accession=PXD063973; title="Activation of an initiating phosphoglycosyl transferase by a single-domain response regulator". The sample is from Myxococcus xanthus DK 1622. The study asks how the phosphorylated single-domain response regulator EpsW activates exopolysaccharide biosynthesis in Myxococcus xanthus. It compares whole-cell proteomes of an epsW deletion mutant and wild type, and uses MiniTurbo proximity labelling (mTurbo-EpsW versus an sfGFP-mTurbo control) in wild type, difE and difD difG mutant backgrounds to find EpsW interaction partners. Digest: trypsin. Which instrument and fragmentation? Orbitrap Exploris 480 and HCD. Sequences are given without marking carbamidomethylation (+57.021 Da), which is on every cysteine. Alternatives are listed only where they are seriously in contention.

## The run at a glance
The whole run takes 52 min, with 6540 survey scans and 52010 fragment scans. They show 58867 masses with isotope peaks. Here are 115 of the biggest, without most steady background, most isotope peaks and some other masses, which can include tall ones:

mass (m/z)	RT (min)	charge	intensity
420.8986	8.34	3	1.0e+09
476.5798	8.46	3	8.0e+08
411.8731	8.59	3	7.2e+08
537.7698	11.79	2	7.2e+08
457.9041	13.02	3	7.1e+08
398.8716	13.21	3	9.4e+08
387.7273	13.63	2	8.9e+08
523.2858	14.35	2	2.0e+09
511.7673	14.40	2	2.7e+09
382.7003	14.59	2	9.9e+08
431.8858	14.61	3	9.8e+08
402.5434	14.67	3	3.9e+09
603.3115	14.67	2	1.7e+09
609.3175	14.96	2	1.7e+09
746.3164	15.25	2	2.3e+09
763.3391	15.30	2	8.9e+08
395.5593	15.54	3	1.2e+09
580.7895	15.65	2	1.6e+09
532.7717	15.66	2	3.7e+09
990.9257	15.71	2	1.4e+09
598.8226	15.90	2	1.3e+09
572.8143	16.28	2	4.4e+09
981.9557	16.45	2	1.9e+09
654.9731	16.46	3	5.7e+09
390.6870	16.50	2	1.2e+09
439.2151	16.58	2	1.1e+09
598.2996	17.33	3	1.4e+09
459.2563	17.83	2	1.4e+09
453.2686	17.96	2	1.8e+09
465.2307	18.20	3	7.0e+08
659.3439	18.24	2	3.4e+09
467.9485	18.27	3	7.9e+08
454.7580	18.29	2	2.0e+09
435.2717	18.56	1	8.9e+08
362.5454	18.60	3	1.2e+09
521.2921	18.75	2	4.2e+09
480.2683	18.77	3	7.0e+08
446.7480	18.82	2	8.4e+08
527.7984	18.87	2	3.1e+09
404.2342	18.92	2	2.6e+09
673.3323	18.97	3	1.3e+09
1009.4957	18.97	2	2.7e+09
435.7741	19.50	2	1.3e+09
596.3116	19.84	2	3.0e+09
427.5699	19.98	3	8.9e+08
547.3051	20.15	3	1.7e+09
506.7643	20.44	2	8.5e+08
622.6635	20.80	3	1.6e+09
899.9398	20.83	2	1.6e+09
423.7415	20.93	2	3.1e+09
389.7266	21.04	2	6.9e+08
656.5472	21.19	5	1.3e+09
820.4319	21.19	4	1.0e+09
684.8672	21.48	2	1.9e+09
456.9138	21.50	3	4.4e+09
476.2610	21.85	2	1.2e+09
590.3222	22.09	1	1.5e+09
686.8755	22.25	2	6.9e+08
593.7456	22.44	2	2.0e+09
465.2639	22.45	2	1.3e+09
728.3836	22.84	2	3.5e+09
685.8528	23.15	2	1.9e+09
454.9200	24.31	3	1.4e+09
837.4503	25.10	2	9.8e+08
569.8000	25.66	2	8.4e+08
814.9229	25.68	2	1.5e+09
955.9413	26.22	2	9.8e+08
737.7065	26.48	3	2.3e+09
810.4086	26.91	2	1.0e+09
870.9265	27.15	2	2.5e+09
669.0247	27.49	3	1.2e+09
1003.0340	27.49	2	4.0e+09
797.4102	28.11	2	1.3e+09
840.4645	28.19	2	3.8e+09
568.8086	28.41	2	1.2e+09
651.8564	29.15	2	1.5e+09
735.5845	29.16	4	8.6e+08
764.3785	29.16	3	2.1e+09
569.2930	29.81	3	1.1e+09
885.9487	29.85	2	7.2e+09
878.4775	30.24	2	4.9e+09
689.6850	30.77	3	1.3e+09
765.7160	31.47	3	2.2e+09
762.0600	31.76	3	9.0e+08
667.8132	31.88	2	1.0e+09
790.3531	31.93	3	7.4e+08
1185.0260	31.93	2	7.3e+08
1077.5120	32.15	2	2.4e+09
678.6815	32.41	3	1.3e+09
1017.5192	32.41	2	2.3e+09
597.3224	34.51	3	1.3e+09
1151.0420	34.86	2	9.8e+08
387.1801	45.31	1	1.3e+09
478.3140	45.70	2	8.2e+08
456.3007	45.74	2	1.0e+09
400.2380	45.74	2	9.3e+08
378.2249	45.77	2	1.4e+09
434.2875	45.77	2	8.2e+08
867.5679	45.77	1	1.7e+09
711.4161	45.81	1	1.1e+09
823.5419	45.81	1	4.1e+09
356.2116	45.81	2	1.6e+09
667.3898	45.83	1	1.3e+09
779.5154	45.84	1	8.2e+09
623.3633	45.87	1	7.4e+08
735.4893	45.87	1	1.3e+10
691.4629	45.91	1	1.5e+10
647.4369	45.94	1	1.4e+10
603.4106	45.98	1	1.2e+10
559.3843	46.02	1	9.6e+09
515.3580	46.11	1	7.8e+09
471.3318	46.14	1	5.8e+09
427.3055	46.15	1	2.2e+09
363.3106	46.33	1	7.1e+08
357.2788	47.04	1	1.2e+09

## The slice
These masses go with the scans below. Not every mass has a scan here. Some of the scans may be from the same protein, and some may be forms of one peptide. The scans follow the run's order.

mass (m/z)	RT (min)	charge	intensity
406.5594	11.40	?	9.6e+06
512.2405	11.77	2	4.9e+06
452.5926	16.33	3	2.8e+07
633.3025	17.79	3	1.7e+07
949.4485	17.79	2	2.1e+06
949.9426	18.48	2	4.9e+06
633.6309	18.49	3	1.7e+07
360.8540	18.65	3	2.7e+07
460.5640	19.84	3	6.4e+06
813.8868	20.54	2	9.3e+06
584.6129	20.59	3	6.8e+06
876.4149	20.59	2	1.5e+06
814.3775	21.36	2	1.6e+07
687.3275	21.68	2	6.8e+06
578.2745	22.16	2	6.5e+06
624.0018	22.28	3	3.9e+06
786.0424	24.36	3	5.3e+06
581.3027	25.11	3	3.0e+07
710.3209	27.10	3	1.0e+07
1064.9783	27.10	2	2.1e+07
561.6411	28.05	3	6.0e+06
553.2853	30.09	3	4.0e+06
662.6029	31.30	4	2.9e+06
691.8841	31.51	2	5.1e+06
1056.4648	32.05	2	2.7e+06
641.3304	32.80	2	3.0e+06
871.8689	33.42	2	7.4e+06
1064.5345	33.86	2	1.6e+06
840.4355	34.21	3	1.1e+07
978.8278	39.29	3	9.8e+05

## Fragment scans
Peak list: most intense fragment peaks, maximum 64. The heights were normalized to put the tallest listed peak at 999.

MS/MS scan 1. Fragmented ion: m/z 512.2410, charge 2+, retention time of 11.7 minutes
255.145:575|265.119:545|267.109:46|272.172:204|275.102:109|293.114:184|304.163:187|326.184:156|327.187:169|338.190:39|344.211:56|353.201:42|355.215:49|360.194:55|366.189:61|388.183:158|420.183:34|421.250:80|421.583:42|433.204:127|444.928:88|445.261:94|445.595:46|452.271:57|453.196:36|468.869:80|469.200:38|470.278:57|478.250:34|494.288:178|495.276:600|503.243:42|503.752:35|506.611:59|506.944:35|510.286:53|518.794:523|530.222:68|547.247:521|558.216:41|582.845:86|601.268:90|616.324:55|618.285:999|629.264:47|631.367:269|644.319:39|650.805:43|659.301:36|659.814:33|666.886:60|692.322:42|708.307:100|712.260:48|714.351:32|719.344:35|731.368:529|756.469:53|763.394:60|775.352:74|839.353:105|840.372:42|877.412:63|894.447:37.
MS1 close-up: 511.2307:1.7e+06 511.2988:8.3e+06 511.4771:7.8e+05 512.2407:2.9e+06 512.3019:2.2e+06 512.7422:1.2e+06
Best match: EYLANEER (99%)
Source protein: DUF507 domain-containing protein (MXAN_2634, Q1D920)
Peak annotations: 304.163 -> y2, 433.204 -> y3, 547.247 -> y4, 618.285 -> y5, 731.368 -> y6, 366.189 -> y6(2+), 894.447 -> y7, 293.114 -> b2, 530.222 -> y4-NH3, 601.268 -> y5-NH3, 714.351 -> y6-NH3, 877.412 -> y7-NH3, 275.102 -> b2-H2O, 388.183 -> b3-H2O, 265.119 -> a2, 503.243 -> p-H2O(2+)

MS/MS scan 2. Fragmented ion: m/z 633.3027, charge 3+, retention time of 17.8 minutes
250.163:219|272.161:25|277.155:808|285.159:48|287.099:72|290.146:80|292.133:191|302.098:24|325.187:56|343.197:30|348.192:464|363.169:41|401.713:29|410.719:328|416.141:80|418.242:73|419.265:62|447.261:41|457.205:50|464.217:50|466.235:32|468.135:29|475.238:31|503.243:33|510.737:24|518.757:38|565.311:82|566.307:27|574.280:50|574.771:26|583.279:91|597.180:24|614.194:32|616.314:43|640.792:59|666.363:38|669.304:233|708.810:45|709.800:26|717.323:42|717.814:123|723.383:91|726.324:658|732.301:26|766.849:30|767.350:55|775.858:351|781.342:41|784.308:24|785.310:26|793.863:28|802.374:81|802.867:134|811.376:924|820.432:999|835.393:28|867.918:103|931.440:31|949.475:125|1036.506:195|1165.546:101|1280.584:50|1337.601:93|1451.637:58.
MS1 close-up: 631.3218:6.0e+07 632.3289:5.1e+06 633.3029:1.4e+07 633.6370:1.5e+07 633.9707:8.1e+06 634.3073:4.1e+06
Best match: YLAVNGDESEPGTFKDR (99%)
Source protein: NADH-quinone oxidoreductase subunit F (MXAN_1085, Q1DDC8)
Peak annotations: 290.146 -> y2, 418.242 -> y3, 565.311 -> y4, 666.363 -> y5, 723.383 -> y6, 820.432 -> y7, 410.719 -> y7(2+), 949.475 -> y8, 475.238 -> y8(2+), 1036.506 -> y9, 518.757 -> y9(2+), 1165.546 -> y10, 583.279 -> y10(2+), 1280.584 -> y11, 640.792 -> y11(2+), 1337.601 -> y12, 669.304 -> y12(2+), 1451.637 -> y13, 726.324 -> y13(2+), 775.858 -> y14(2+), 811.376 -> y15(2+), 867.918 -> y16(2+), 277.155 -> b2, 348.192 -> b3, 447.261 -> b4, 401.713 -> y7-H2O(2+), 466.235 -> y8-H2O(2+), 574.771 -> y10-NH3(2+), 717.323 -> y13-H2O(2+), 717.814 -> y13-NH3(2+), 766.849 -> y14-H2O(2+), 767.350 -> y14-NH3(2+), 802.374 -> y15-H2O(2+), 802.867 -> y15-NH3(2+), 419.265 -> a4, 285.159 -> int(AVN), 287.099 -> int(NGD), 302.098 -> int(GDE), 416.141 -> int(NGDE)

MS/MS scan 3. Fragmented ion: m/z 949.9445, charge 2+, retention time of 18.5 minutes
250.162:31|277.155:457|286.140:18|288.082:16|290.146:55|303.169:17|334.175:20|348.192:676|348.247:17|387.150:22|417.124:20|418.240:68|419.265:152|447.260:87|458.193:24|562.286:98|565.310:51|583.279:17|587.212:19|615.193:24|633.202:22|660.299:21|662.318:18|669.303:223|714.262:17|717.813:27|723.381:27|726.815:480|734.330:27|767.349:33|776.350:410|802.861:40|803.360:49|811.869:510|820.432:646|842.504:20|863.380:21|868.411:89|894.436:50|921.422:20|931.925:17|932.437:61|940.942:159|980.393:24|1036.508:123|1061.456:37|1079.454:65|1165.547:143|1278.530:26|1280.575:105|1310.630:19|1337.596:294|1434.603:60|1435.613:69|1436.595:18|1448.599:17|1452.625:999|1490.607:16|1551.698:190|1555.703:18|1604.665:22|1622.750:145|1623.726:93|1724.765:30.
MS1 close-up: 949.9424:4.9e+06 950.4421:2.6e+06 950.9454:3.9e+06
Against scan 2, this peptide measures about 0.99 Da heavier. The peaks in common include scan 2's y6, y7, y9, y10, y10(2+), y11, y12 and y12(2+). Moved by the same mass, divided by the ion's charge: scan 2's y13 to 1452.625, y13(2+) to 726.815, y14(2+) to 776.350, y15(2+) to 811.869, y16(2+) to 868.411.
Best match: YLAVN[Deamidated]GDESEPGTFKDR (99%)
Source protein: NADH-quinone oxidoreductase subunit F (MXAN_1085, Q1DDC8)
Peak annotations: 290.146 -> y2, 418.240 -> y3, 565.310 -> y4, 723.381 -> y6, 820.432 -> y7, 1036.508 -> y9, 1165.547 -> y10, 583.279 -> y10(2+), 1280.575 -> y11, 1337.596 -> y12, 669.303 -> y12(2+), 1452.625 -> y13, 726.815 -> y13(2+), 1551.698 -> y14, 776.350 -> y14(2+), 811.869 -> y15(2+), 868.411 -> y16(2+), 277.155 -> b2, 348.192 -> b3, 447.260 -> b4, 562.286 -> b5, 734.330 -> b7, 863.380 -> b8, 1079.454 -> b10, 1724.765 -> b16, 660.299 -> y12-H2O(2+), 1434.603 -> y13-H2O, 717.813 -> y13-H2O(2+), 767.349 -> y14-H2O(2+), 802.861 -> y15-H2O(2+), 803.360 -> y15-NH3(2+), 419.265 -> a4, 940.942 -> p-H2O(2+), 286.140 -> int(AVN[Deamidated]), 288.082 -> int(N[Deamidated]GD), 387.150 -> int(VN[Deamidated]GD), 417.124 -> int(N[Deamidated]GDE), 1435.613 -> y13-H2O isotope

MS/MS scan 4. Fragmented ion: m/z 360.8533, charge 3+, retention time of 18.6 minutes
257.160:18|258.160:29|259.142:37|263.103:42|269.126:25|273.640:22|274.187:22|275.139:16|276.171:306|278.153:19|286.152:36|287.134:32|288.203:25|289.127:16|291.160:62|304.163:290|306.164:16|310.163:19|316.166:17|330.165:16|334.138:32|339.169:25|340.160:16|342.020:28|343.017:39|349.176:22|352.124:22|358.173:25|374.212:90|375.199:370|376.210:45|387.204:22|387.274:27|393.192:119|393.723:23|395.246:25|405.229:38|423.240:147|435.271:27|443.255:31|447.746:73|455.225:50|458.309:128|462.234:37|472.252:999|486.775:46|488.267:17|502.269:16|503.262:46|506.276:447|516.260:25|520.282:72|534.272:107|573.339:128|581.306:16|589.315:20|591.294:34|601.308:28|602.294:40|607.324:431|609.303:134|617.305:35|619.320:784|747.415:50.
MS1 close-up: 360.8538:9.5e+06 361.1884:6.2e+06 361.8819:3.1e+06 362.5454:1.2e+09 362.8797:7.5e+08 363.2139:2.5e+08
Best match: GEFKFPAER (99%)
Source protein: NADH-quinone oxidoreductase subunit F (MXAN_1085, Q1DDC8)
Peak annotations: 304.163 -> y2, 375.199 -> y3, 472.252 -> y4, 619.320 -> y5, 310.163 -> y5(2+), 747.415 -> y6, 374.212 -> y6(2+), 447.746 -> y7(2+), 334.138 -> b3, 462.234 -> b4, 609.303 -> b5, 286.152 -> y2-H2O, 287.134 -> y2-NH3, 358.173 -> y3-NH3, 455.225 -> y4-NH3, 601.308 -> y5-H2O, 602.294 -> y5-NH3, 503.262 -> y8-H2O(2+), 591.294 -> b5-H2O, 581.306 -> a5, 276.171 -> int(FK), 316.166 -> int(FPA), 423.240 -> int(FKF)

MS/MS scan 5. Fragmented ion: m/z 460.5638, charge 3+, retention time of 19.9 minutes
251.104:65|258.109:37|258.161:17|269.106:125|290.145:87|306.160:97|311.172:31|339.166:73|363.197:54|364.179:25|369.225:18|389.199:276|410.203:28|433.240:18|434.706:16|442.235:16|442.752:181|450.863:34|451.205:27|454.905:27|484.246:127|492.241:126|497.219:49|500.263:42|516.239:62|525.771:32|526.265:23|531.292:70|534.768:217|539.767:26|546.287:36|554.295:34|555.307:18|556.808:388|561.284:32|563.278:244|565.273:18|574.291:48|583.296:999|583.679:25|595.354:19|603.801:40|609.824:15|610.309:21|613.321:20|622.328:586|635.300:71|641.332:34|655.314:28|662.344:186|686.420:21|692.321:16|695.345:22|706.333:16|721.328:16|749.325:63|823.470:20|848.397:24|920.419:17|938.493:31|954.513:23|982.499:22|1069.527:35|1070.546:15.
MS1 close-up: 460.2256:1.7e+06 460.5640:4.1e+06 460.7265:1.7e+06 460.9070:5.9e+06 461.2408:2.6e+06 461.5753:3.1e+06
Best match: no reliable match

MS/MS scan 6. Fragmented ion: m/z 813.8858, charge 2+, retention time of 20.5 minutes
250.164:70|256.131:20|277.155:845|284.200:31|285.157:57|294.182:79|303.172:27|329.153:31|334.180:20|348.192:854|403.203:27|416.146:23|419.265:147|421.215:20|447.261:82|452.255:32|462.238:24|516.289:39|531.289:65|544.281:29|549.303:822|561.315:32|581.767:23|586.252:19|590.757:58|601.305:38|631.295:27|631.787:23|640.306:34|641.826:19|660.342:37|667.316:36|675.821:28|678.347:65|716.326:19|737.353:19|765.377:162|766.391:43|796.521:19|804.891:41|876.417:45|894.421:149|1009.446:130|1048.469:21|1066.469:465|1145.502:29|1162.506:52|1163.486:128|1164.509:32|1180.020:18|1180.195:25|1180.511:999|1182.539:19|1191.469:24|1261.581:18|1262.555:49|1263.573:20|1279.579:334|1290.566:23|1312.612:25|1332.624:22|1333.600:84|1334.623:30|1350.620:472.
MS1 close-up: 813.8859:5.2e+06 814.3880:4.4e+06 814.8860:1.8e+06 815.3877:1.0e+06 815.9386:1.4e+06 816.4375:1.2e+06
Relative to scan 2, the neutral mass is about 271.13 Da lighter. Shared peaks include scan 2's b2, b3 and b4. Moved by the same mass: scan 2's y4 to 294.182 (y2 here), y6 to 452.255 (y4 here), y7 to 549.303 (y5 here), y8 to 678.347 (y6 here), y9 to 765.377 (y7 here).
Best match: YLAVNGDESEPGTFK (99%)
Source protein: NADH-quinone oxidoreductase subunit F (MXAN_1085, Q1DDC8)
Peak annotations: 294.182 -> y2, 452.255 -> y4, 549.303 -> y5, 678.347 -> y6, 765.377 -> y7, 894.421 -> y8, 1009.446 -> y9, 1066.469 -> y10, 1180.511 -> y11, 590.757 -> y11(2+), 1279.579 -> y12, 1350.620 -> y13, 277.155 -> b2, 348.192 -> b3, 447.261 -> b4, 1333.600 -> b13, 531.289 -> y5-H2O, 660.342 -> y6-H2O, 876.417 -> y8-H2O, 1162.506 -> y11-H2O, 1163.486 -> y11-NH3, 1261.581 -> y12-H2O, 1262.555 -> y12-NH3, 631.295 -> y12-H2O(2+), 631.787 -> y12-NH3(2+), 544.281 -> b5-NH3, 716.326 -> b7-NH3, 419.265 -> a4, 256.131 -> int(PGT), 284.200 -> int(LAV), 285.157 -> int(AVN)

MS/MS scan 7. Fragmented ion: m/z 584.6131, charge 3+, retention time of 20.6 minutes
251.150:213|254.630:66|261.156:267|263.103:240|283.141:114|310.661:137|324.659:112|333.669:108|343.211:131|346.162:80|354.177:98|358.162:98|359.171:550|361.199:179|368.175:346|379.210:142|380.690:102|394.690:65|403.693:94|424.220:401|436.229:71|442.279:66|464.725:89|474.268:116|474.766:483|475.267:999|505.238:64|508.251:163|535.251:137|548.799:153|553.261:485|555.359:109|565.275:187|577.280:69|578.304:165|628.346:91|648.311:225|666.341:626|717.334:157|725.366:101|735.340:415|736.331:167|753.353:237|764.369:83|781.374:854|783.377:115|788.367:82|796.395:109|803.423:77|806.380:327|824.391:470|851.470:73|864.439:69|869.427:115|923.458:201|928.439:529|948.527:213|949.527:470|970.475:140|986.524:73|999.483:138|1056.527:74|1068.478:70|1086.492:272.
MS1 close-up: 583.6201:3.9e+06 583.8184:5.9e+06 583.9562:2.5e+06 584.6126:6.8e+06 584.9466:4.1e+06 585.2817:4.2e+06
Best match: HLQEGTSAFDIEYNK (99%)
Source protein: DUF507 domain-containing protein (MXAN_2634, Q1D920)
Peak annotations: 261.156 -> y2, 424.220 -> y3, 553.261 -> y4, 666.341 -> y5, 781.374 -> y6, 928.439 -> y7, 464.725 -> y7(2+), 999.483 -> y8, 251.150 -> b2, 379.210 -> b3, 508.251 -> b4, 254.630 -> b4(2+), 565.275 -> b5, 283.141 -> b5(2+), 333.669 -> b6(2+), 753.353 -> b7, 824.391 -> b8, 1086.492 -> b10, 535.251 -> y4-H2O, 361.199 -> b3-H2O, 648.311 -> b6-H2O, 324.659 -> b6-H2O(2+), 735.340 -> b7-H2O, 736.331 -> b7-NH3, 368.175 -> b7-H2O(2+), 806.380 -> b8-H2O, 403.693 -> b8-H2O(2+), 1068.478 -> b10-H2O, 796.395 -> a8, 263.103 -> int(FD), 358.162 -> int(DIE)

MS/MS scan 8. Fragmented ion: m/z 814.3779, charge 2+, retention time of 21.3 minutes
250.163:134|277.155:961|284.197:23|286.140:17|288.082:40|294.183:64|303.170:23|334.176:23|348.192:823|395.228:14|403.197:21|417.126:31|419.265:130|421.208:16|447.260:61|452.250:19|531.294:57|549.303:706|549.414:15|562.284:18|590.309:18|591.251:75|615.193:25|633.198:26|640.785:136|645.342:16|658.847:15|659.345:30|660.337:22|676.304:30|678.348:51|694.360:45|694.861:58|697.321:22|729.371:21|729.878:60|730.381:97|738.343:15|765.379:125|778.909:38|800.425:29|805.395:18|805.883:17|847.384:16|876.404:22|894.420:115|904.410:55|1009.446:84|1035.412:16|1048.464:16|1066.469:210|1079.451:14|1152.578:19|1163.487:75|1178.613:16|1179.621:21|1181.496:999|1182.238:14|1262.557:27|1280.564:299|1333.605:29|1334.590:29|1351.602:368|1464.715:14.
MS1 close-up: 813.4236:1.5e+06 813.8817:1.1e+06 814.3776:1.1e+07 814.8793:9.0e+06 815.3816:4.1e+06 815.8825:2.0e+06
Relative to scan 6, this peptide measures about 0.98 Da heavier. Recurring here: that scan's y2, y4, y5, y6, y7, y8, y9 and y10. Moved by the same mass, divided by the ion's charge: that scan's y11 to 1181.496, y11(2+) to 591.251, y12 to 1280.564, y13 to 1351.602.
Best match: YLAVN[Deamidated]GDESEPGTFK (99%)
Source protein: NADH-quinone oxidoreductase subunit F (MXAN_1085, Q1DDC8)
Peak annotations: 294.183 -> y2, 395.228 -> y3, 452.250 -> y4, 549.303 -> y5, 678.348 -> y6, 765.379 -> y7, 894.420 -> y8, 1009.446 -> y9, 1066.469 -> y10, 1181.496 -> y11, 591.251 -> y11(2+), 1280.564 -> y12, 640.785 -> y12(2+), 1351.602 -> y13, 676.304 -> y13(2+), 277.155 -> b2, 348.192 -> b3, 447.260 -> b4, 562.284 -> b5, 1079.451 -> b10, 531.294 -> y5-H2O, 660.337 -> y6-H2O, 876.404 -> y8-H2O, 1048.464 -> y10-H2O, 1163.487 -> y11-H2O, 1262.557 -> y12-H2O, 419.265 -> a4, 284.197 -> int(LAV), 286.140 -> int(AVN[Deamidated]), 288.082 -> int(N[Deamidated]GD), 403.197 -> int(PGTF), 417.126 -> int(N[Deamidated]GDE)

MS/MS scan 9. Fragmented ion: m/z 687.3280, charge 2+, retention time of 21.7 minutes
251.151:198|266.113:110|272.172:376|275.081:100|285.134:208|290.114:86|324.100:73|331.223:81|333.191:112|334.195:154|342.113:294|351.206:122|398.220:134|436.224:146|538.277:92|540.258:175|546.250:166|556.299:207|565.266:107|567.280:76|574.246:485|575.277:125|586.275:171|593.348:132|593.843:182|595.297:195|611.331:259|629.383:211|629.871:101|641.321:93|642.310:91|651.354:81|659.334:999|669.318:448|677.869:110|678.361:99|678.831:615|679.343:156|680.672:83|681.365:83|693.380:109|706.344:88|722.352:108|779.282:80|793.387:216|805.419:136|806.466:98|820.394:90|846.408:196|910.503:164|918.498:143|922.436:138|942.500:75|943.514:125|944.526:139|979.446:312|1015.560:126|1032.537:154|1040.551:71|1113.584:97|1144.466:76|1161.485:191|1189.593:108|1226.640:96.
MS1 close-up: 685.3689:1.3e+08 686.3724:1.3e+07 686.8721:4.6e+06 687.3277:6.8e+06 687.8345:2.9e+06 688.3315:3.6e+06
Best match: VLGKDYELNCY (60%)
Source protein: NADH-quinone oxidoreductase subunit F (MXAN_1085, Q1DDC8), if the peptide is right
Peak annotations: 342.113 -> y2, 1161.485 -> y9, 805.419 -> b7, 918.498 -> b8, 1032.537 -> b9, 324.100 -> y2-H2O, 1144.466 -> y9-NH3, 659.334 -> b6-NH3

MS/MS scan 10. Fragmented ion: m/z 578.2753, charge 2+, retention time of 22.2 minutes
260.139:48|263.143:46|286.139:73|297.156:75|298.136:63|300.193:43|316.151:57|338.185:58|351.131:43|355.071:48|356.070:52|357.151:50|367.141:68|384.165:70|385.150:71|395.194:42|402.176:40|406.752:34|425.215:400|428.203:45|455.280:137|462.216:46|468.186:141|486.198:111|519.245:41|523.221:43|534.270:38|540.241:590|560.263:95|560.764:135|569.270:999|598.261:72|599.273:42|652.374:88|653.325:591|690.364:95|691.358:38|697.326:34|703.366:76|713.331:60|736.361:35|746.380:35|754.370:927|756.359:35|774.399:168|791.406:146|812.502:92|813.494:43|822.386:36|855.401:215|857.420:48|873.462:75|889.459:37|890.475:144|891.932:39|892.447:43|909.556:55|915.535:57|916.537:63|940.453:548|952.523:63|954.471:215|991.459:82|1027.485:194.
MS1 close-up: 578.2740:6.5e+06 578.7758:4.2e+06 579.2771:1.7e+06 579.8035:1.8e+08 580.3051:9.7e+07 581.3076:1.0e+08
Best match: QSWTLDSYR (99%)
Source protein: NADH-quinone oxidoreductase subunit F (MXAN_1085, Q1DDC8)
Peak annotations: 338.185 -> y2, 425.215 -> y3, 540.241 -> y4, 653.325 -> y5, 754.370 -> y6, 940.453 -> y7, 1027.485 -> y8, 402.176 -> b3, 736.361 -> y6-H2O, 462.216 -> y7-NH3(2+), 384.165 -> b3-H2O, 385.150 -> b3-NH3, 486.198 -> b4-NH3, 713.331 -> b6-H2O, 569.270 -> p-H2O(2+), 316.151 -> int(LDS)

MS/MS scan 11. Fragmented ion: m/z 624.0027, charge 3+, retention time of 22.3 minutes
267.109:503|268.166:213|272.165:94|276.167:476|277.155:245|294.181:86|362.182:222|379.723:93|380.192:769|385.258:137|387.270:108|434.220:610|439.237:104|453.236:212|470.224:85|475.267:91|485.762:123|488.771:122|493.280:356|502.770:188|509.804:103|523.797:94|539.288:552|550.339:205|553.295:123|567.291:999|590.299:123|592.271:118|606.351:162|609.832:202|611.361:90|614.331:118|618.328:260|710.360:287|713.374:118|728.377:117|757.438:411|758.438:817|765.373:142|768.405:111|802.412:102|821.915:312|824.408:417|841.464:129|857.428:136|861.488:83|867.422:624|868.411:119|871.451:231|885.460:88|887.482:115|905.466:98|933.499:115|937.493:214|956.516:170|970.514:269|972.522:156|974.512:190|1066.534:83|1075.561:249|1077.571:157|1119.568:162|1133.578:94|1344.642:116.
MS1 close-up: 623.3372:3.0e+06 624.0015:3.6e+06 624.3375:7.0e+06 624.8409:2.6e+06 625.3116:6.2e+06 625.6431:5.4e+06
Best match: KVLGKDYELNCYLVR (99%)
Source protein: NADH-quinone oxidoreductase subunit F (MXAN_1085, Q1DDC8)
Peak annotations: 387.270 -> y3, 550.339 -> y4, 710.360 -> y5, 824.408 -> y6, 937.493 -> y7, 1066.534 -> y8, 765.373 -> y12(2+), 821.915 -> y13(2+), 871.451 -> y14(2+), 933.499 -> b8, 523.797 -> b9(2+), 618.328 -> p-NH3(3+)

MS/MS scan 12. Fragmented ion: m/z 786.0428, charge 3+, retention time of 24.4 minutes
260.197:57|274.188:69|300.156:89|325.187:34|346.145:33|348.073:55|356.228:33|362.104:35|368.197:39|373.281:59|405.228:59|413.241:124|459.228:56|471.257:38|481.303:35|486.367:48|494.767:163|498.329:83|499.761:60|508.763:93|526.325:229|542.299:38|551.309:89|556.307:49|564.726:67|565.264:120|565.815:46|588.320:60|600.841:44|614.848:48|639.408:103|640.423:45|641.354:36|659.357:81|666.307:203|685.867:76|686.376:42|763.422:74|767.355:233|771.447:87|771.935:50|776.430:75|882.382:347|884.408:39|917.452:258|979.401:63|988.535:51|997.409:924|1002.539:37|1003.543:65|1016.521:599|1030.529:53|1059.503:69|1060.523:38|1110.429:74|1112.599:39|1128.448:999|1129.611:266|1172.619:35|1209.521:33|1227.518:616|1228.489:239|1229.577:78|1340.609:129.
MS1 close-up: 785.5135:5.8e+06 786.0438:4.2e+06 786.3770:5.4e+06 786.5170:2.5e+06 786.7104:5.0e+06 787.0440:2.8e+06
Best match: VKQTMAGSGGVIVMDDTTCMVR (99%)
Source protein: NADH-quinone oxidoreductase subunit F (MXAN_1085, Q1DDC8)
Peak annotations: 274.188 -> y2, 405.228 -> y3, 565.264 -> y4, 666.307 -> y5, 767.355 -> y6, 882.382 -> y7, 997.409 -> y8, 1128.448 -> y9, 564.726 -> y9(2+), 1227.518 -> y10, 1340.609 -> y11, 356.228 -> b3, 588.320 -> b5, 659.357 -> b6, 917.452 -> b10, 459.228 -> b10(2+), 1016.521 -> b11, 508.763 -> b11(2+), 1129.611 -> b12, 614.848 -> b13(2+), 979.401 -> y8-H2O, 1110.429 -> y9-H2O, 1209.521 -> y10-H2O, 641.354 -> b6-H2O, 499.761 -> b11-H2O(2+), 556.307 -> b12-H2O(2+), 346.145 -> int(VMD), 362.104 -> int(MDD)

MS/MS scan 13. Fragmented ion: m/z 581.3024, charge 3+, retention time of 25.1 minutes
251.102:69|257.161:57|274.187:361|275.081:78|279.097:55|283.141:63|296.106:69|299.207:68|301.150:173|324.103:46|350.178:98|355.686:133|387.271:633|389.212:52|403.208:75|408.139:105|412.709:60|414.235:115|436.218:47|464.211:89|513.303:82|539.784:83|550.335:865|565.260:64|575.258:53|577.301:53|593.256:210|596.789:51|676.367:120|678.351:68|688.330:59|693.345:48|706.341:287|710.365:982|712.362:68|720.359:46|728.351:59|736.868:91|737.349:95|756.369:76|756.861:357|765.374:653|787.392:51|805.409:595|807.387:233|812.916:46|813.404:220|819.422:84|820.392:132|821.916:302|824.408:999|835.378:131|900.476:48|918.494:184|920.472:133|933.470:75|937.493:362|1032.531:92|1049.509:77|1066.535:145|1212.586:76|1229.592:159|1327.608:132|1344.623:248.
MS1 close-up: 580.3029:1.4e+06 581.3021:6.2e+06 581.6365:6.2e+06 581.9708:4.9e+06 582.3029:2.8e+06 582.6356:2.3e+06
Against scan 11, this peptide measures about 128.10 Da lighter. The peaks in common include scan 11's y3, y4, y5, y6, y7, y8, y12(2+) and y13(2+). Shifted by that mass: scan 11's b8 to 805.409 (b7 here).
Best match: VLGKDYELNCYLVR (99%)
Source protein: NADH-quinone oxidoreductase subunit F (MXAN_1085, Q1DDC8)
Peak annotations: 274.187 -> y2, 387.271 -> y3, 550.335 -> y4, 710.365 -> y5, 355.686 -> y5(2+), 824.408 -> y6, 412.709 -> y6(2+), 937.493 -> y7, 1066.535 -> y8, 1229.592 -> y9, 1344.623 -> y10, 736.868 -> y11(2+), 765.374 -> y12(2+), 821.916 -> y13(2+), 513.303 -> b5, 676.367 -> b6, 805.409 -> b7, 403.208 -> b7(2+), 918.494 -> b8, 1032.531 -> b9, 596.789 -> b10(2+), 257.161 -> y2-NH3, 693.345 -> y5-NH3, 807.387 -> y6-NH3, 920.472 -> y7-NH3, 1049.509 -> y8-NH3, 1327.608 -> y10-NH3, 728.351 -> y11-NH3(2+), 756.369 -> y12-H2O(2+), 756.861 -> y12-NH3(2+), 812.916 -> y13-H2O(2+), 813.404 -> y13-NH3(2+), 787.392 -> b7-H2O, 900.476 -> b8-H2O, 251.102 -> int(DY-CO), 275.081 -> int(NC), 279.097 -> int(DY), 296.106 -> int(CY-CO), 299.207 -> int(LGK), 301.150 -> int(GKD), 324.103 -> int(CY), 408.139 -> int(DYE), 414.235 -> int(LGKD), 464.211 -> int(GKDY)

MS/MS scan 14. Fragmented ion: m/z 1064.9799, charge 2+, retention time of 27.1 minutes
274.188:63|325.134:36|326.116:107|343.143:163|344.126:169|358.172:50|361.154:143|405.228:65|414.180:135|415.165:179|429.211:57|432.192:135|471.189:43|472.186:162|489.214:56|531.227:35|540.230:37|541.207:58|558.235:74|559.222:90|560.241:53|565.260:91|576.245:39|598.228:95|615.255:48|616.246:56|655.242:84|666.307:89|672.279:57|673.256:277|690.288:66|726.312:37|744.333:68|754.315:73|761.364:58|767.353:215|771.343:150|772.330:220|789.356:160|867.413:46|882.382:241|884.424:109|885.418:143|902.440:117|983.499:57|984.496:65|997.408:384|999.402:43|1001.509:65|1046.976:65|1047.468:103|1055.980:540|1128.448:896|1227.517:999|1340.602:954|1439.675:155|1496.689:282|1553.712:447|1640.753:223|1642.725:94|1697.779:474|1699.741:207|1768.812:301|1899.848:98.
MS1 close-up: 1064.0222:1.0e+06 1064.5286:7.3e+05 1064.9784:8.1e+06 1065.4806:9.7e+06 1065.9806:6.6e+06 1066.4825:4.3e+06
Against scan 12, this peptide measures about 227.16 Da lighter. The peaks in common include that scan's y4, y5, y6, y7, y8, y9, y10 and y11. Shifted by that mass: that scan's b5 to 361.154 (b3 here), b6 to 432.192 (b4 here), b10 to 690.288 (b8 here), b11 to 789.356 (b9 here), b12 to 902.440 (b10 here).
Best match: QTMAGSGGVIVMDDTTCMVR (99%)
Source protein: NADH-quinone oxidoreductase subunit F (MXAN_1085, Q1DDC8)
Peak annotations: 274.188 -> y2, 405.228 -> y3, 565.260 -> y4, 666.307 -> y5, 767.353 -> y6, 882.382 -> y7, 997.408 -> y8, 1128.448 -> y9, 1227.517 -> y10, 1340.602 -> y11, 1439.675 -> y12, 1496.689 -> y13, 1553.712 -> y14, 1640.753 -> y15, 1697.779 -> y16, 1768.812 -> y17, 1899.848 -> y18, 361.154 -> b3, 432.192 -> b4, 489.214 -> b5, 576.245 -> b6, 690.288 -> b8, 789.356 -> b9, 902.440 -> b10, 1001.509 -> b11, 343.143 -> b3-H2O, 344.126 -> b3-NH3, 414.180 -> b4-H2O, 415.165 -> b4-NH3, 472.186 -> b5-NH3, 558.235 -> b6-H2O, 559.222 -> b6-NH3, 615.255 -> b7-H2O, 616.246 -> b7-NH3, 672.279 -> b8-H2O, 673.256 -> b8-NH3, 771.343 -> b9-H2O, 772.330 -> b9-NH3, 884.424 -> b10-H2O, 885.418 -> b10-NH3, 983.499 -> b11-H2O, 761.364 -> a9, 1055.980 -> p-H2O(2+), 984.496 -> b11-H2O isotope

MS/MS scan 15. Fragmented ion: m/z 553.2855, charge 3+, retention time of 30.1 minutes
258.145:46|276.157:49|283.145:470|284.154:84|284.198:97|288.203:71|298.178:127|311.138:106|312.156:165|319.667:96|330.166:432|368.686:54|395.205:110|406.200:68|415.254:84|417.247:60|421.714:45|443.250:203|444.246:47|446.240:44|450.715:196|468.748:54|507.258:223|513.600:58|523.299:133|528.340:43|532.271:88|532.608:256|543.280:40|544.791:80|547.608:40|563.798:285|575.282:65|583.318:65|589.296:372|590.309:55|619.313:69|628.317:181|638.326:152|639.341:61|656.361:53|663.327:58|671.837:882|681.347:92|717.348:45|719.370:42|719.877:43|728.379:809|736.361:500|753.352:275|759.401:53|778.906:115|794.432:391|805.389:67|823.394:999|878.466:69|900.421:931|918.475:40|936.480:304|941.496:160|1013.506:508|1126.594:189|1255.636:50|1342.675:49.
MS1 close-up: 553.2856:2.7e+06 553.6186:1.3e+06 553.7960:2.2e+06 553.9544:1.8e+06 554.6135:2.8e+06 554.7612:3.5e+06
Best match: TTLSELIFDDKYGR (99%)
Source protein: NADH-quinone oxidoreductase subunit F (MXAN_1085, Q1DDC8)
Peak annotations: 395.205 -> y3, 523.299 -> y4, 638.326 -> y5, 319.667 -> y5(2+), 753.352 -> y6, 900.421 -> y7, 450.715 -> y7(2+), 1013.506 -> y8, 507.258 -> y8(2+), 1126.594 -> y9, 563.798 -> y9(2+), 1255.636 -> y10, 628.317 -> y10(2+), 1342.675 -> y11, 671.837 -> y11(2+), 728.379 -> y12(2+), 778.906 -> y13(2+), 619.313 -> y10-H2O(2+), 663.327 -> y11-NH3(2+), 719.370 -> y12-H2O(2+), 298.178 -> b3-H2O, 547.608 -> p-NH3(3+), 312.156 -> int(LSE-H2O), 330.166 -> int(LSE), 443.250 -> int(LSEL), 719.877 -> y12-H2O(2+) isotope

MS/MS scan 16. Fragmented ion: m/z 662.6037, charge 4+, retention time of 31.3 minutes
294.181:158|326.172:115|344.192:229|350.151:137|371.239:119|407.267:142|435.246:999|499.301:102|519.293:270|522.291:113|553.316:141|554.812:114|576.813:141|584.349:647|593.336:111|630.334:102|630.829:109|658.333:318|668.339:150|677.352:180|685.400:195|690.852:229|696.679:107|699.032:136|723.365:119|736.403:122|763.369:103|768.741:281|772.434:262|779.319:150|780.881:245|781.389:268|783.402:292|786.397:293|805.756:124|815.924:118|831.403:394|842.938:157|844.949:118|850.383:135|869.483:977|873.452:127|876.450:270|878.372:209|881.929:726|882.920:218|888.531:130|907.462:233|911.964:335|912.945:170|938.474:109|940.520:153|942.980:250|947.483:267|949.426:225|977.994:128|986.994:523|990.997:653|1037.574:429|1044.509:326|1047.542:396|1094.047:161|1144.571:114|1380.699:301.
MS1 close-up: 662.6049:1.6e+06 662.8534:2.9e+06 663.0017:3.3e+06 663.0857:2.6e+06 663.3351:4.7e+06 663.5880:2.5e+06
Best match: TIEPIISAAWGKPQSWTLDSYRK (99%)
Source protein: NADH-quinone oxidoreductase subunit F (MXAN_1085, Q1DDC8)
Peak annotations: 553.316 -> y4, 668.339 -> y5, 1380.699 -> y11, 690.852 -> y11(2+), 783.402 -> y13(2+), 876.450 -> y14(2+), 911.964 -> y15(2+), 947.483 -> y16(2+), 990.997 -> y17(2+), 1047.542 -> y18(2+), 736.403 -> y19(3+), 768.741 -> y20(3+), 576.813 -> y20(4+), 938.474 -> y16-H2O(2+), 326.172 -> b3-H2O, 658.333 -> p-NH3(4+)
Likely co-fragmented peptide: YWWDGAVAPAPSSVQPVR (3+, m/z 662.67): 350.151 -> b2, 371.239 -> y3, 499.301 -> y4, 685.400 -> y6, 772.434 -> y7, 779.319 -> b6, 869.483 -> y8, 940.520 -> y9, 949.426 -> b8, 1037.574 -> y10

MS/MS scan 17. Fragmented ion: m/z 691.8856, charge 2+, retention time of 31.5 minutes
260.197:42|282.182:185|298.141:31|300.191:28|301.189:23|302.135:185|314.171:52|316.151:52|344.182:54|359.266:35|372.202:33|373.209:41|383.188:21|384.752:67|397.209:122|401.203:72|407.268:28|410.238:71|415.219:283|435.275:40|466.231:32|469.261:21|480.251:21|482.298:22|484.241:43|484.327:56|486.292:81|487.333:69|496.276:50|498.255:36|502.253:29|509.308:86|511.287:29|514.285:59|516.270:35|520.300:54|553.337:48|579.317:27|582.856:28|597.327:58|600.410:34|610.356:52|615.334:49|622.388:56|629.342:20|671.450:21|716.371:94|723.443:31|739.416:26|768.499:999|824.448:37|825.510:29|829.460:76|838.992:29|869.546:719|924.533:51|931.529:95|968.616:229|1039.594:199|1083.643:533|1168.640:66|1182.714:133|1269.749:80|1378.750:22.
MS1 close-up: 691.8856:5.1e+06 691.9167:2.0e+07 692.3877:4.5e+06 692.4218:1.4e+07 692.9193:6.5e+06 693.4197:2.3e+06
Best match: TIEPIISAAWGKP (80%)
Source protein: NADH-quinone oxidoreductase subunit F (MXAN_1085, Q1DDC8), if the peptide is right
Peak annotations: 301.189 -> y3, 629.342 -> y6, 716.371 -> y7, 829.460 -> y8, 1039.594 -> y10, 520.300 -> y10(2+), 1168.640 -> y11, 344.182 -> b3, 924.533 -> y9-H2O

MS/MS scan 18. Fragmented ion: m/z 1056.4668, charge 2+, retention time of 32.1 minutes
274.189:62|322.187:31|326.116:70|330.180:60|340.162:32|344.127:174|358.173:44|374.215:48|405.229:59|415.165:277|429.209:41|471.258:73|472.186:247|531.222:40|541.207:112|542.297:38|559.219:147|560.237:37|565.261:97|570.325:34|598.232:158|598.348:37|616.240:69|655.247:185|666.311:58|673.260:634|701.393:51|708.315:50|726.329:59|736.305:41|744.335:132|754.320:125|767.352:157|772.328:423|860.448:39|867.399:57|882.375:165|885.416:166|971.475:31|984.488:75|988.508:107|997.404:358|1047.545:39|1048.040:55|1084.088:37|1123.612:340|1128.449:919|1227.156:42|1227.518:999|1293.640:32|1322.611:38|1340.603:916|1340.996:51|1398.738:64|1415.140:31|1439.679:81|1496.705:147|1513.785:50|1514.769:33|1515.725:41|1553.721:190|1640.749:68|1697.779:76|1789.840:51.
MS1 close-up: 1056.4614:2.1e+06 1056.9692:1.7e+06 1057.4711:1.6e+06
Relative to scan 14, this peptide measures about 17.03 Da lighter. Shared peaks include that scan's y9, y10, y11, y12, y13, y14, y15 and y16. Shifted by that mass: scan 14's b3 to 344.127, b4 to 415.165, b5 to 472.186, b6 to 559.219, b8 to 673.260.
Best match: [Gln->pyro-Glu]-QTMAGSGGVIVMDDTTCMVR (99%)
Source protein: NADH-quinone oxidoreductase subunit F (MXAN_1085, Q1DDC8)
Peak annotations: 274.189 -> y2, 405.229 -> y3, 565.261 -> y4, 666.311 -> y5, 767.352 -> y6, 882.375 -> y7, 997.404 -> y8, 1128.449 -> y9, 1227.518 -> y10, 1340.603 -> y11, 1439.679 -> y12, 1496.705 -> y13, 1553.721 -> y14, 1640.749 -> y15, 1697.779 -> y16, 344.127 -> b3, 415.165 -> b4, 472.186 -> b5, 559.219 -> b6, 616.240 -> b7, 673.260 -> b8, 772.328 -> b9, 885.416 -> b10, 984.488 -> b11, 1322.611 -> y11-H2O, 326.116 -> b3-H2O, 541.207 -> b6-H2O, 598.232 -> b7-H2O, 655.247 -> b8-H2O, 754.320 -> b9-H2O, 867.399 -> b10-H2O, 531.222 -> a6, 744.335 -> a9
Likely co-fragmented peptide: KVQELDFQPPLDIVDGAAR (2+, m/z 1056.06): 374.215 -> y4, 701.393 -> y7, 860.448 -> b7, 988.508 -> b8, 1123.612 -> y11, 1398.738 -> y13

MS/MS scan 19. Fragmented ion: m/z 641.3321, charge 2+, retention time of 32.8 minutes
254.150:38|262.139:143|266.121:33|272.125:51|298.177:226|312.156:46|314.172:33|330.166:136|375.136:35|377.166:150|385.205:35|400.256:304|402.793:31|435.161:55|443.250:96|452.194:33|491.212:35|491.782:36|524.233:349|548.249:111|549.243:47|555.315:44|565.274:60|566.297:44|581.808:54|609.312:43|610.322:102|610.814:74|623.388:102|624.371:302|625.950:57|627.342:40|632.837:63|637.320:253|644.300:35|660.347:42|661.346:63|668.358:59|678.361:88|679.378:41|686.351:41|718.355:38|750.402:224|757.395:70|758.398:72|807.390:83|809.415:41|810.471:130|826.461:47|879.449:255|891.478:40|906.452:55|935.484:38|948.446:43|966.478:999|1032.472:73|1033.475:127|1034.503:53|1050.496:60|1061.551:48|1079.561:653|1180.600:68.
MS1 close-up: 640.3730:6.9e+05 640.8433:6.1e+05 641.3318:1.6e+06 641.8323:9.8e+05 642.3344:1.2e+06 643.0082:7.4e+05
Compared with scan 15, this peptide measures about 376.19 Da lighter. Moved by the same mass: that scan's y5 to 262.139 (y2 here), y6 to 377.166 (y3 here), y7 to 524.233 (y4 here), y8 to 637.320 (y5 here), y9 to 750.402 (y6 here).
Best match: TTLSELIFDDK (99%)
Source protein: NADH-quinone oxidoreductase subunit F (MXAN_1085, Q1DDC8)
Peak annotations: 262.139 -> y2, 377.166 -> y3, 524.233 -> y4, 637.320 -> y5, 750.402 -> y6, 879.449 -> y7, 966.478 -> y8, 1079.561 -> y9, 1180.600 -> y10, 1061.551 -> y9-H2O, 581.808 -> y10-H2O(2+), 298.177 -> b3-H2O, 385.205 -> b4-H2O, 312.156 -> int(LSE-H2O), 330.166 -> int(LSE), 443.250 -> int(LSEL), 491.212 -> int(IFDD)

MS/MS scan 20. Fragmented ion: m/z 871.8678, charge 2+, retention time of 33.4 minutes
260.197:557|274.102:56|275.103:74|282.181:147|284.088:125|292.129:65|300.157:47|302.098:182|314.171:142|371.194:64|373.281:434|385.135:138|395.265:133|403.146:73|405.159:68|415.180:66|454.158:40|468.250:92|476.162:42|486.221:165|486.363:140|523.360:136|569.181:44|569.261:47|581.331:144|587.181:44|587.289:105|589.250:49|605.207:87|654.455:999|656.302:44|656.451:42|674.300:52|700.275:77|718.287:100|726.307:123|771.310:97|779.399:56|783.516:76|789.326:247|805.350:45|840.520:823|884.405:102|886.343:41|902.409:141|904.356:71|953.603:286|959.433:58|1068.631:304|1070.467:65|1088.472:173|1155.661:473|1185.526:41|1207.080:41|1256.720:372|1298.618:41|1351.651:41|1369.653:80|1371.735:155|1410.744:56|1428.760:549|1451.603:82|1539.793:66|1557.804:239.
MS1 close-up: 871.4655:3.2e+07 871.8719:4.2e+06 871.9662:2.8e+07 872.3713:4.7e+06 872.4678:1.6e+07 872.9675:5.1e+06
Best match: CPFGDKPWGSFGDWS (60%)
Source protein: NADH-quinone oxidoreductase subunit F (MXAN_1085, Q1DDC8), if the peptide is right
Peak annotations: 292.129 -> y2, 405.159 -> b3, 1451.603 -> b13, 726.307 -> b13(2+)

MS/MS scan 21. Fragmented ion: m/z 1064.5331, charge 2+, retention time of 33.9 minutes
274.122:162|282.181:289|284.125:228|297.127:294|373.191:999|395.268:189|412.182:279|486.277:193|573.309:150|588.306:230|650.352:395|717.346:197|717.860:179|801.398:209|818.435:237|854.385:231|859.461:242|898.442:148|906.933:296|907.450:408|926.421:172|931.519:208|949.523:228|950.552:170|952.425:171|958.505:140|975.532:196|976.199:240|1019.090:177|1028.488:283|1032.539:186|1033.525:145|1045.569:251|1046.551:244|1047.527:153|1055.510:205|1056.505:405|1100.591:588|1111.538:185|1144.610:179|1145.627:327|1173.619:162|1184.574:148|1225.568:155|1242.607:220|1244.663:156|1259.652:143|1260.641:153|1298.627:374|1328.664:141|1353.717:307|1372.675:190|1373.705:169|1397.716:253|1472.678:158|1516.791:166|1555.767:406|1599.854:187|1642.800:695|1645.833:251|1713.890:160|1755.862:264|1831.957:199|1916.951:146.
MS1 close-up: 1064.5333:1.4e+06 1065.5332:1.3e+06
Best match: LVCLSGTVNRPGVYEVSMF (99%)
Source protein: NADH-quinone oxidoreductase subunit F (MXAN_1085, Q1DDC8)
Peak annotations: 297.127 -> y2, 1028.488 -> y9, 1184.574 -> y10, 1298.627 -> y11, 1397.716 -> y12, 1555.767 -> y14, 1642.800 -> y15, 1755.862 -> y16, 373.191 -> b3, 486.277 -> b4, 573.309 -> b5, 1100.591 -> b10, 1353.717 -> b13, 1516.791 -> b14, 1645.833 -> b15, 1831.957 -> b17, 907.450 -> b17-H2O(2+), 1055.510 -> p-H2O(2+)

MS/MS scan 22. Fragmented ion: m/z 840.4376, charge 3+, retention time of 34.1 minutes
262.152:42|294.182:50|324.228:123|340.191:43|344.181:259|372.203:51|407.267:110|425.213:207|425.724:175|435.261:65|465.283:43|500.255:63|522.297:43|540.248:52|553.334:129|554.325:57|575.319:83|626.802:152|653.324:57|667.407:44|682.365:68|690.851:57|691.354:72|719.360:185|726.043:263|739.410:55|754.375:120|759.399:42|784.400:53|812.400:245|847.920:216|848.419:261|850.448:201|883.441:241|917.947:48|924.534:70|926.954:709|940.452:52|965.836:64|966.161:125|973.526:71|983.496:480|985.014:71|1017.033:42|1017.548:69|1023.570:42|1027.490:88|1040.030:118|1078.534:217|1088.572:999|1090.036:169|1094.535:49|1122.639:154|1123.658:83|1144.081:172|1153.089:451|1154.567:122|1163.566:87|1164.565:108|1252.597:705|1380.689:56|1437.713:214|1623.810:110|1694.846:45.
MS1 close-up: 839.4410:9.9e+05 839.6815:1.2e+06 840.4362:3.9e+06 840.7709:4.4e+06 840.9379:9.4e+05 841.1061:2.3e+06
Compared with scan 16, the neutral mass is about 128.09 Da lighter. Moved by the same mass, divided by the ion's charge: that scan's y4 to 425.213 (y3 here), y5 to 540.248 (y4 here), y11 to 1252.597 (y10 here), y11(2+) to 626.802 (y10(2+) here), y13(2+) to 719.360 (y12(2+) here).
Best match: TIEPIISAAWGKPQSWTLDSYR (99%)
Source protein: NADH-quinone oxidoreductase subunit F (MXAN_1085, Q1DDC8)
Peak annotations: 425.213 -> y3, 540.248 -> y4, 653.324 -> y5, 754.375 -> y6, 940.452 -> y7, 1027.490 -> y8, 1252.597 -> y10, 626.802 -> y10(2+), 1380.689 -> y11, 690.851 -> y11(2+), 1437.713 -> y12, 719.360 -> y12(2+), 1623.810 -> y13, 812.400 -> y13(2+), 1694.846 -> y14, 847.920 -> y14(2+), 883.441 -> y15(2+), 926.954 -> y16(2+), 983.496 -> y17(2+), 1040.030 -> y18(2+), 1088.572 -> y19(2+), 726.043 -> y19(3+), 1153.089 -> y20(2+), 344.181 -> b3, 554.325 -> b5, 667.407 -> b6, 917.947 -> y16-H2O(2+), 1144.081 -> y20-H2O(2+), 1164.565 -> b21-NH3(2+), 324.228 -> int(PII), 372.203 -> int(WGK), 553.334 -> int(PIISAA), 691.354 -> y11(2+) isotope, 848.419 -> y14(2+) isotope

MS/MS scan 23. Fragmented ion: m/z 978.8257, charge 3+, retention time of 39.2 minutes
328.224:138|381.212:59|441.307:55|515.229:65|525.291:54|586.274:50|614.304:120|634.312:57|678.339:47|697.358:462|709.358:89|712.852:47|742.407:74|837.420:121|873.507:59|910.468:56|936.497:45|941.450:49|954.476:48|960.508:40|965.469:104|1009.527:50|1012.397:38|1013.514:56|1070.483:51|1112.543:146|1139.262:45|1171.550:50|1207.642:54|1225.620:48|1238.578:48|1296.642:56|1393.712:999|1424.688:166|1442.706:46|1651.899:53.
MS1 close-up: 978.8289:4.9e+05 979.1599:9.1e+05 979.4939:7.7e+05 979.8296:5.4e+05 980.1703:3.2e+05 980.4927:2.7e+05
Best match: GCPTVVNNVETLASVPAIFQQGAEAYAK (99%)
Source protein: NADH-quinone oxidoreductase subunit F (MXAN_1085, Q1DDC8)
Peak annotations: 381.212 -> y3, 709.358 -> y7, 837.420 -> y8, 965.469 -> y9, 1112.543 -> y10, 1225.620 -> y11, 1296.642 -> y12, 1393.712 -> y13, 697.358 -> y13(2+), 515.229 -> b5, 614.304 -> b6, 941.450 -> b9, 1070.483 -> b10, 1171.550 -> b11, 1442.706 -> b14, 634.312 -> y6-H2O, 1424.688 -> b14-H2O

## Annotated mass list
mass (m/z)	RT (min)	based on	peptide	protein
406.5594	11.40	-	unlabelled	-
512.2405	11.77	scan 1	EYLANEER	DUF507 domain-containing protein (Q1D920)
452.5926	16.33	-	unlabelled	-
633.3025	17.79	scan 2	YLAVNGDESEPGTFKDR	NADH-quinone oxidoreductase subunit F (Q1DDC8)
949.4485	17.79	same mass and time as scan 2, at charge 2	YLAVNGDESEPGTFKDR	NADH-quinone oxidoreductase subunit F (Q1DDC8)
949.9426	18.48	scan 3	YLAVN[Deamidated]GDESEPGTFKDR	NADH-quinone oxidoreductase subunit F (Q1DDC8)
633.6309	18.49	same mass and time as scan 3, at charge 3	YLAVN[Deamidated]GDESEPGTFKDR	NADH-quinone oxidoreductase subunit F (Q1DDC8)
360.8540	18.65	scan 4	GEFKFPAER	NADH-quinone oxidoreductase subunit F (Q1DDC8)
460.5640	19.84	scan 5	unlabelled	-
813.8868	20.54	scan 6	YLAVNGDESEPGTFK	NADH-quinone oxidoreductase subunit F (Q1DDC8)
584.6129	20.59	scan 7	HLQEGTSAFDIEYNK	DUF507 domain-containing protein (Q1D920)
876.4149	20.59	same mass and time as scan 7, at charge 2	HLQEGTSAFDIEYNK	DUF507 domain-containing protein (Q1D920)
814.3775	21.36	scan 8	YLAVN[Deamidated]GDESEPGTFK	NADH-quinone oxidoreductase subunit F (Q1DDC8)
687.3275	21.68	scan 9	VLGKDYELNCY (uncertain)	NADH-quinone oxidoreductase subunit F (Q1DDC8), if the peptide is right
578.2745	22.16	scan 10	QSWTLDSYR	NADH-quinone oxidoreductase subunit F (Q1DDC8)
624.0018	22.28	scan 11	KVLGKDYELNCYLVR	NADH-quinone oxidoreductase subunit F (Q1DDC8)
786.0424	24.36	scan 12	VKQTMAGSGGVIVMDDTTCMVR	NADH-quinone oxidoreductase subunit F (Q1DDC8)
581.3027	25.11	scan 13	VLGKDYELNCYLVR	NADH-quinone oxidoreductase subunit F (Q1DDC8)
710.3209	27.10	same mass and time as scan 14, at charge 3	QTMAGSGGVIVMDDTTCMVR	NADH-quinone oxidoreductase subunit F (Q1DDC8)
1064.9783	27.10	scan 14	QTMAGSGGVIVMDDTTCMVR	NADH-quinone oxidoreductase subunit F (Q1DDC8)
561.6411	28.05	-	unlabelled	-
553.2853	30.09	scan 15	TTLSELIFDDKYGR	NADH-quinone oxidoreductase subunit F (Q1DDC8)
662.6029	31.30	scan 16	TIEPIISAAWGKPQSWTLDSYRK	NADH-quinone oxidoreductase subunit F (Q1DDC8)
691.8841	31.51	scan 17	TIEPIISAAWGKP (uncertain)	NADH-quinone oxidoreductase subunit F (Q1DDC8), if the peptide is right
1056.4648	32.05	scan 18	[Gln->pyro-Glu]-QTMAGSGGVIVMDDTTCMVR	NADH-quinone oxidoreductase subunit F (Q1DDC8)
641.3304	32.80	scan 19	TTLSELIFDDK	NADH-quinone oxidoreductase subunit F (Q1DDC8)
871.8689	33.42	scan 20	CPFGDKPWGSFGDWS (uncertain)	NADH-quinone oxidoreductase subunit F (Q1DDC8), if the peptide is right
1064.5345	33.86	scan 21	LVCLSGTVNRPGVYEVSMF	NADH-quinone oxidoreductase subunit F (Q1DDC8)
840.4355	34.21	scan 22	TIEPIISAAWGKPQSWTLDSYR	NADH-quinone oxidoreductase subunit F (Q1DDC8)
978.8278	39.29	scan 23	GCPTVVNNVETLASVPAIFQQGAEAYAK	NADH-quinone oxidoreductase subunit F (Q1DDC8)

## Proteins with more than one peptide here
- Scans 1 and 7: 2 peptides of DUF507 domain-containing protein (MXAN_2634, Q1D920). These scans cover residues 45-52 and 146-160 of its 172 residues.
- Scans 2, 3, 4, 6, 8, 10, 11, 12, 13, 14, 15, 16, 18, 19, 21, 22 and 23: 14 peptides of NADH-quinone oxidoreductase subunit F (MXAN_1085, Q1DDC8). These scans cover residues 7-29, 82-98, 130-138, 155-169, 207-234, 245-277 and 314-335 of its 446 residues. Scans 9, 17 and 20 may belong here too.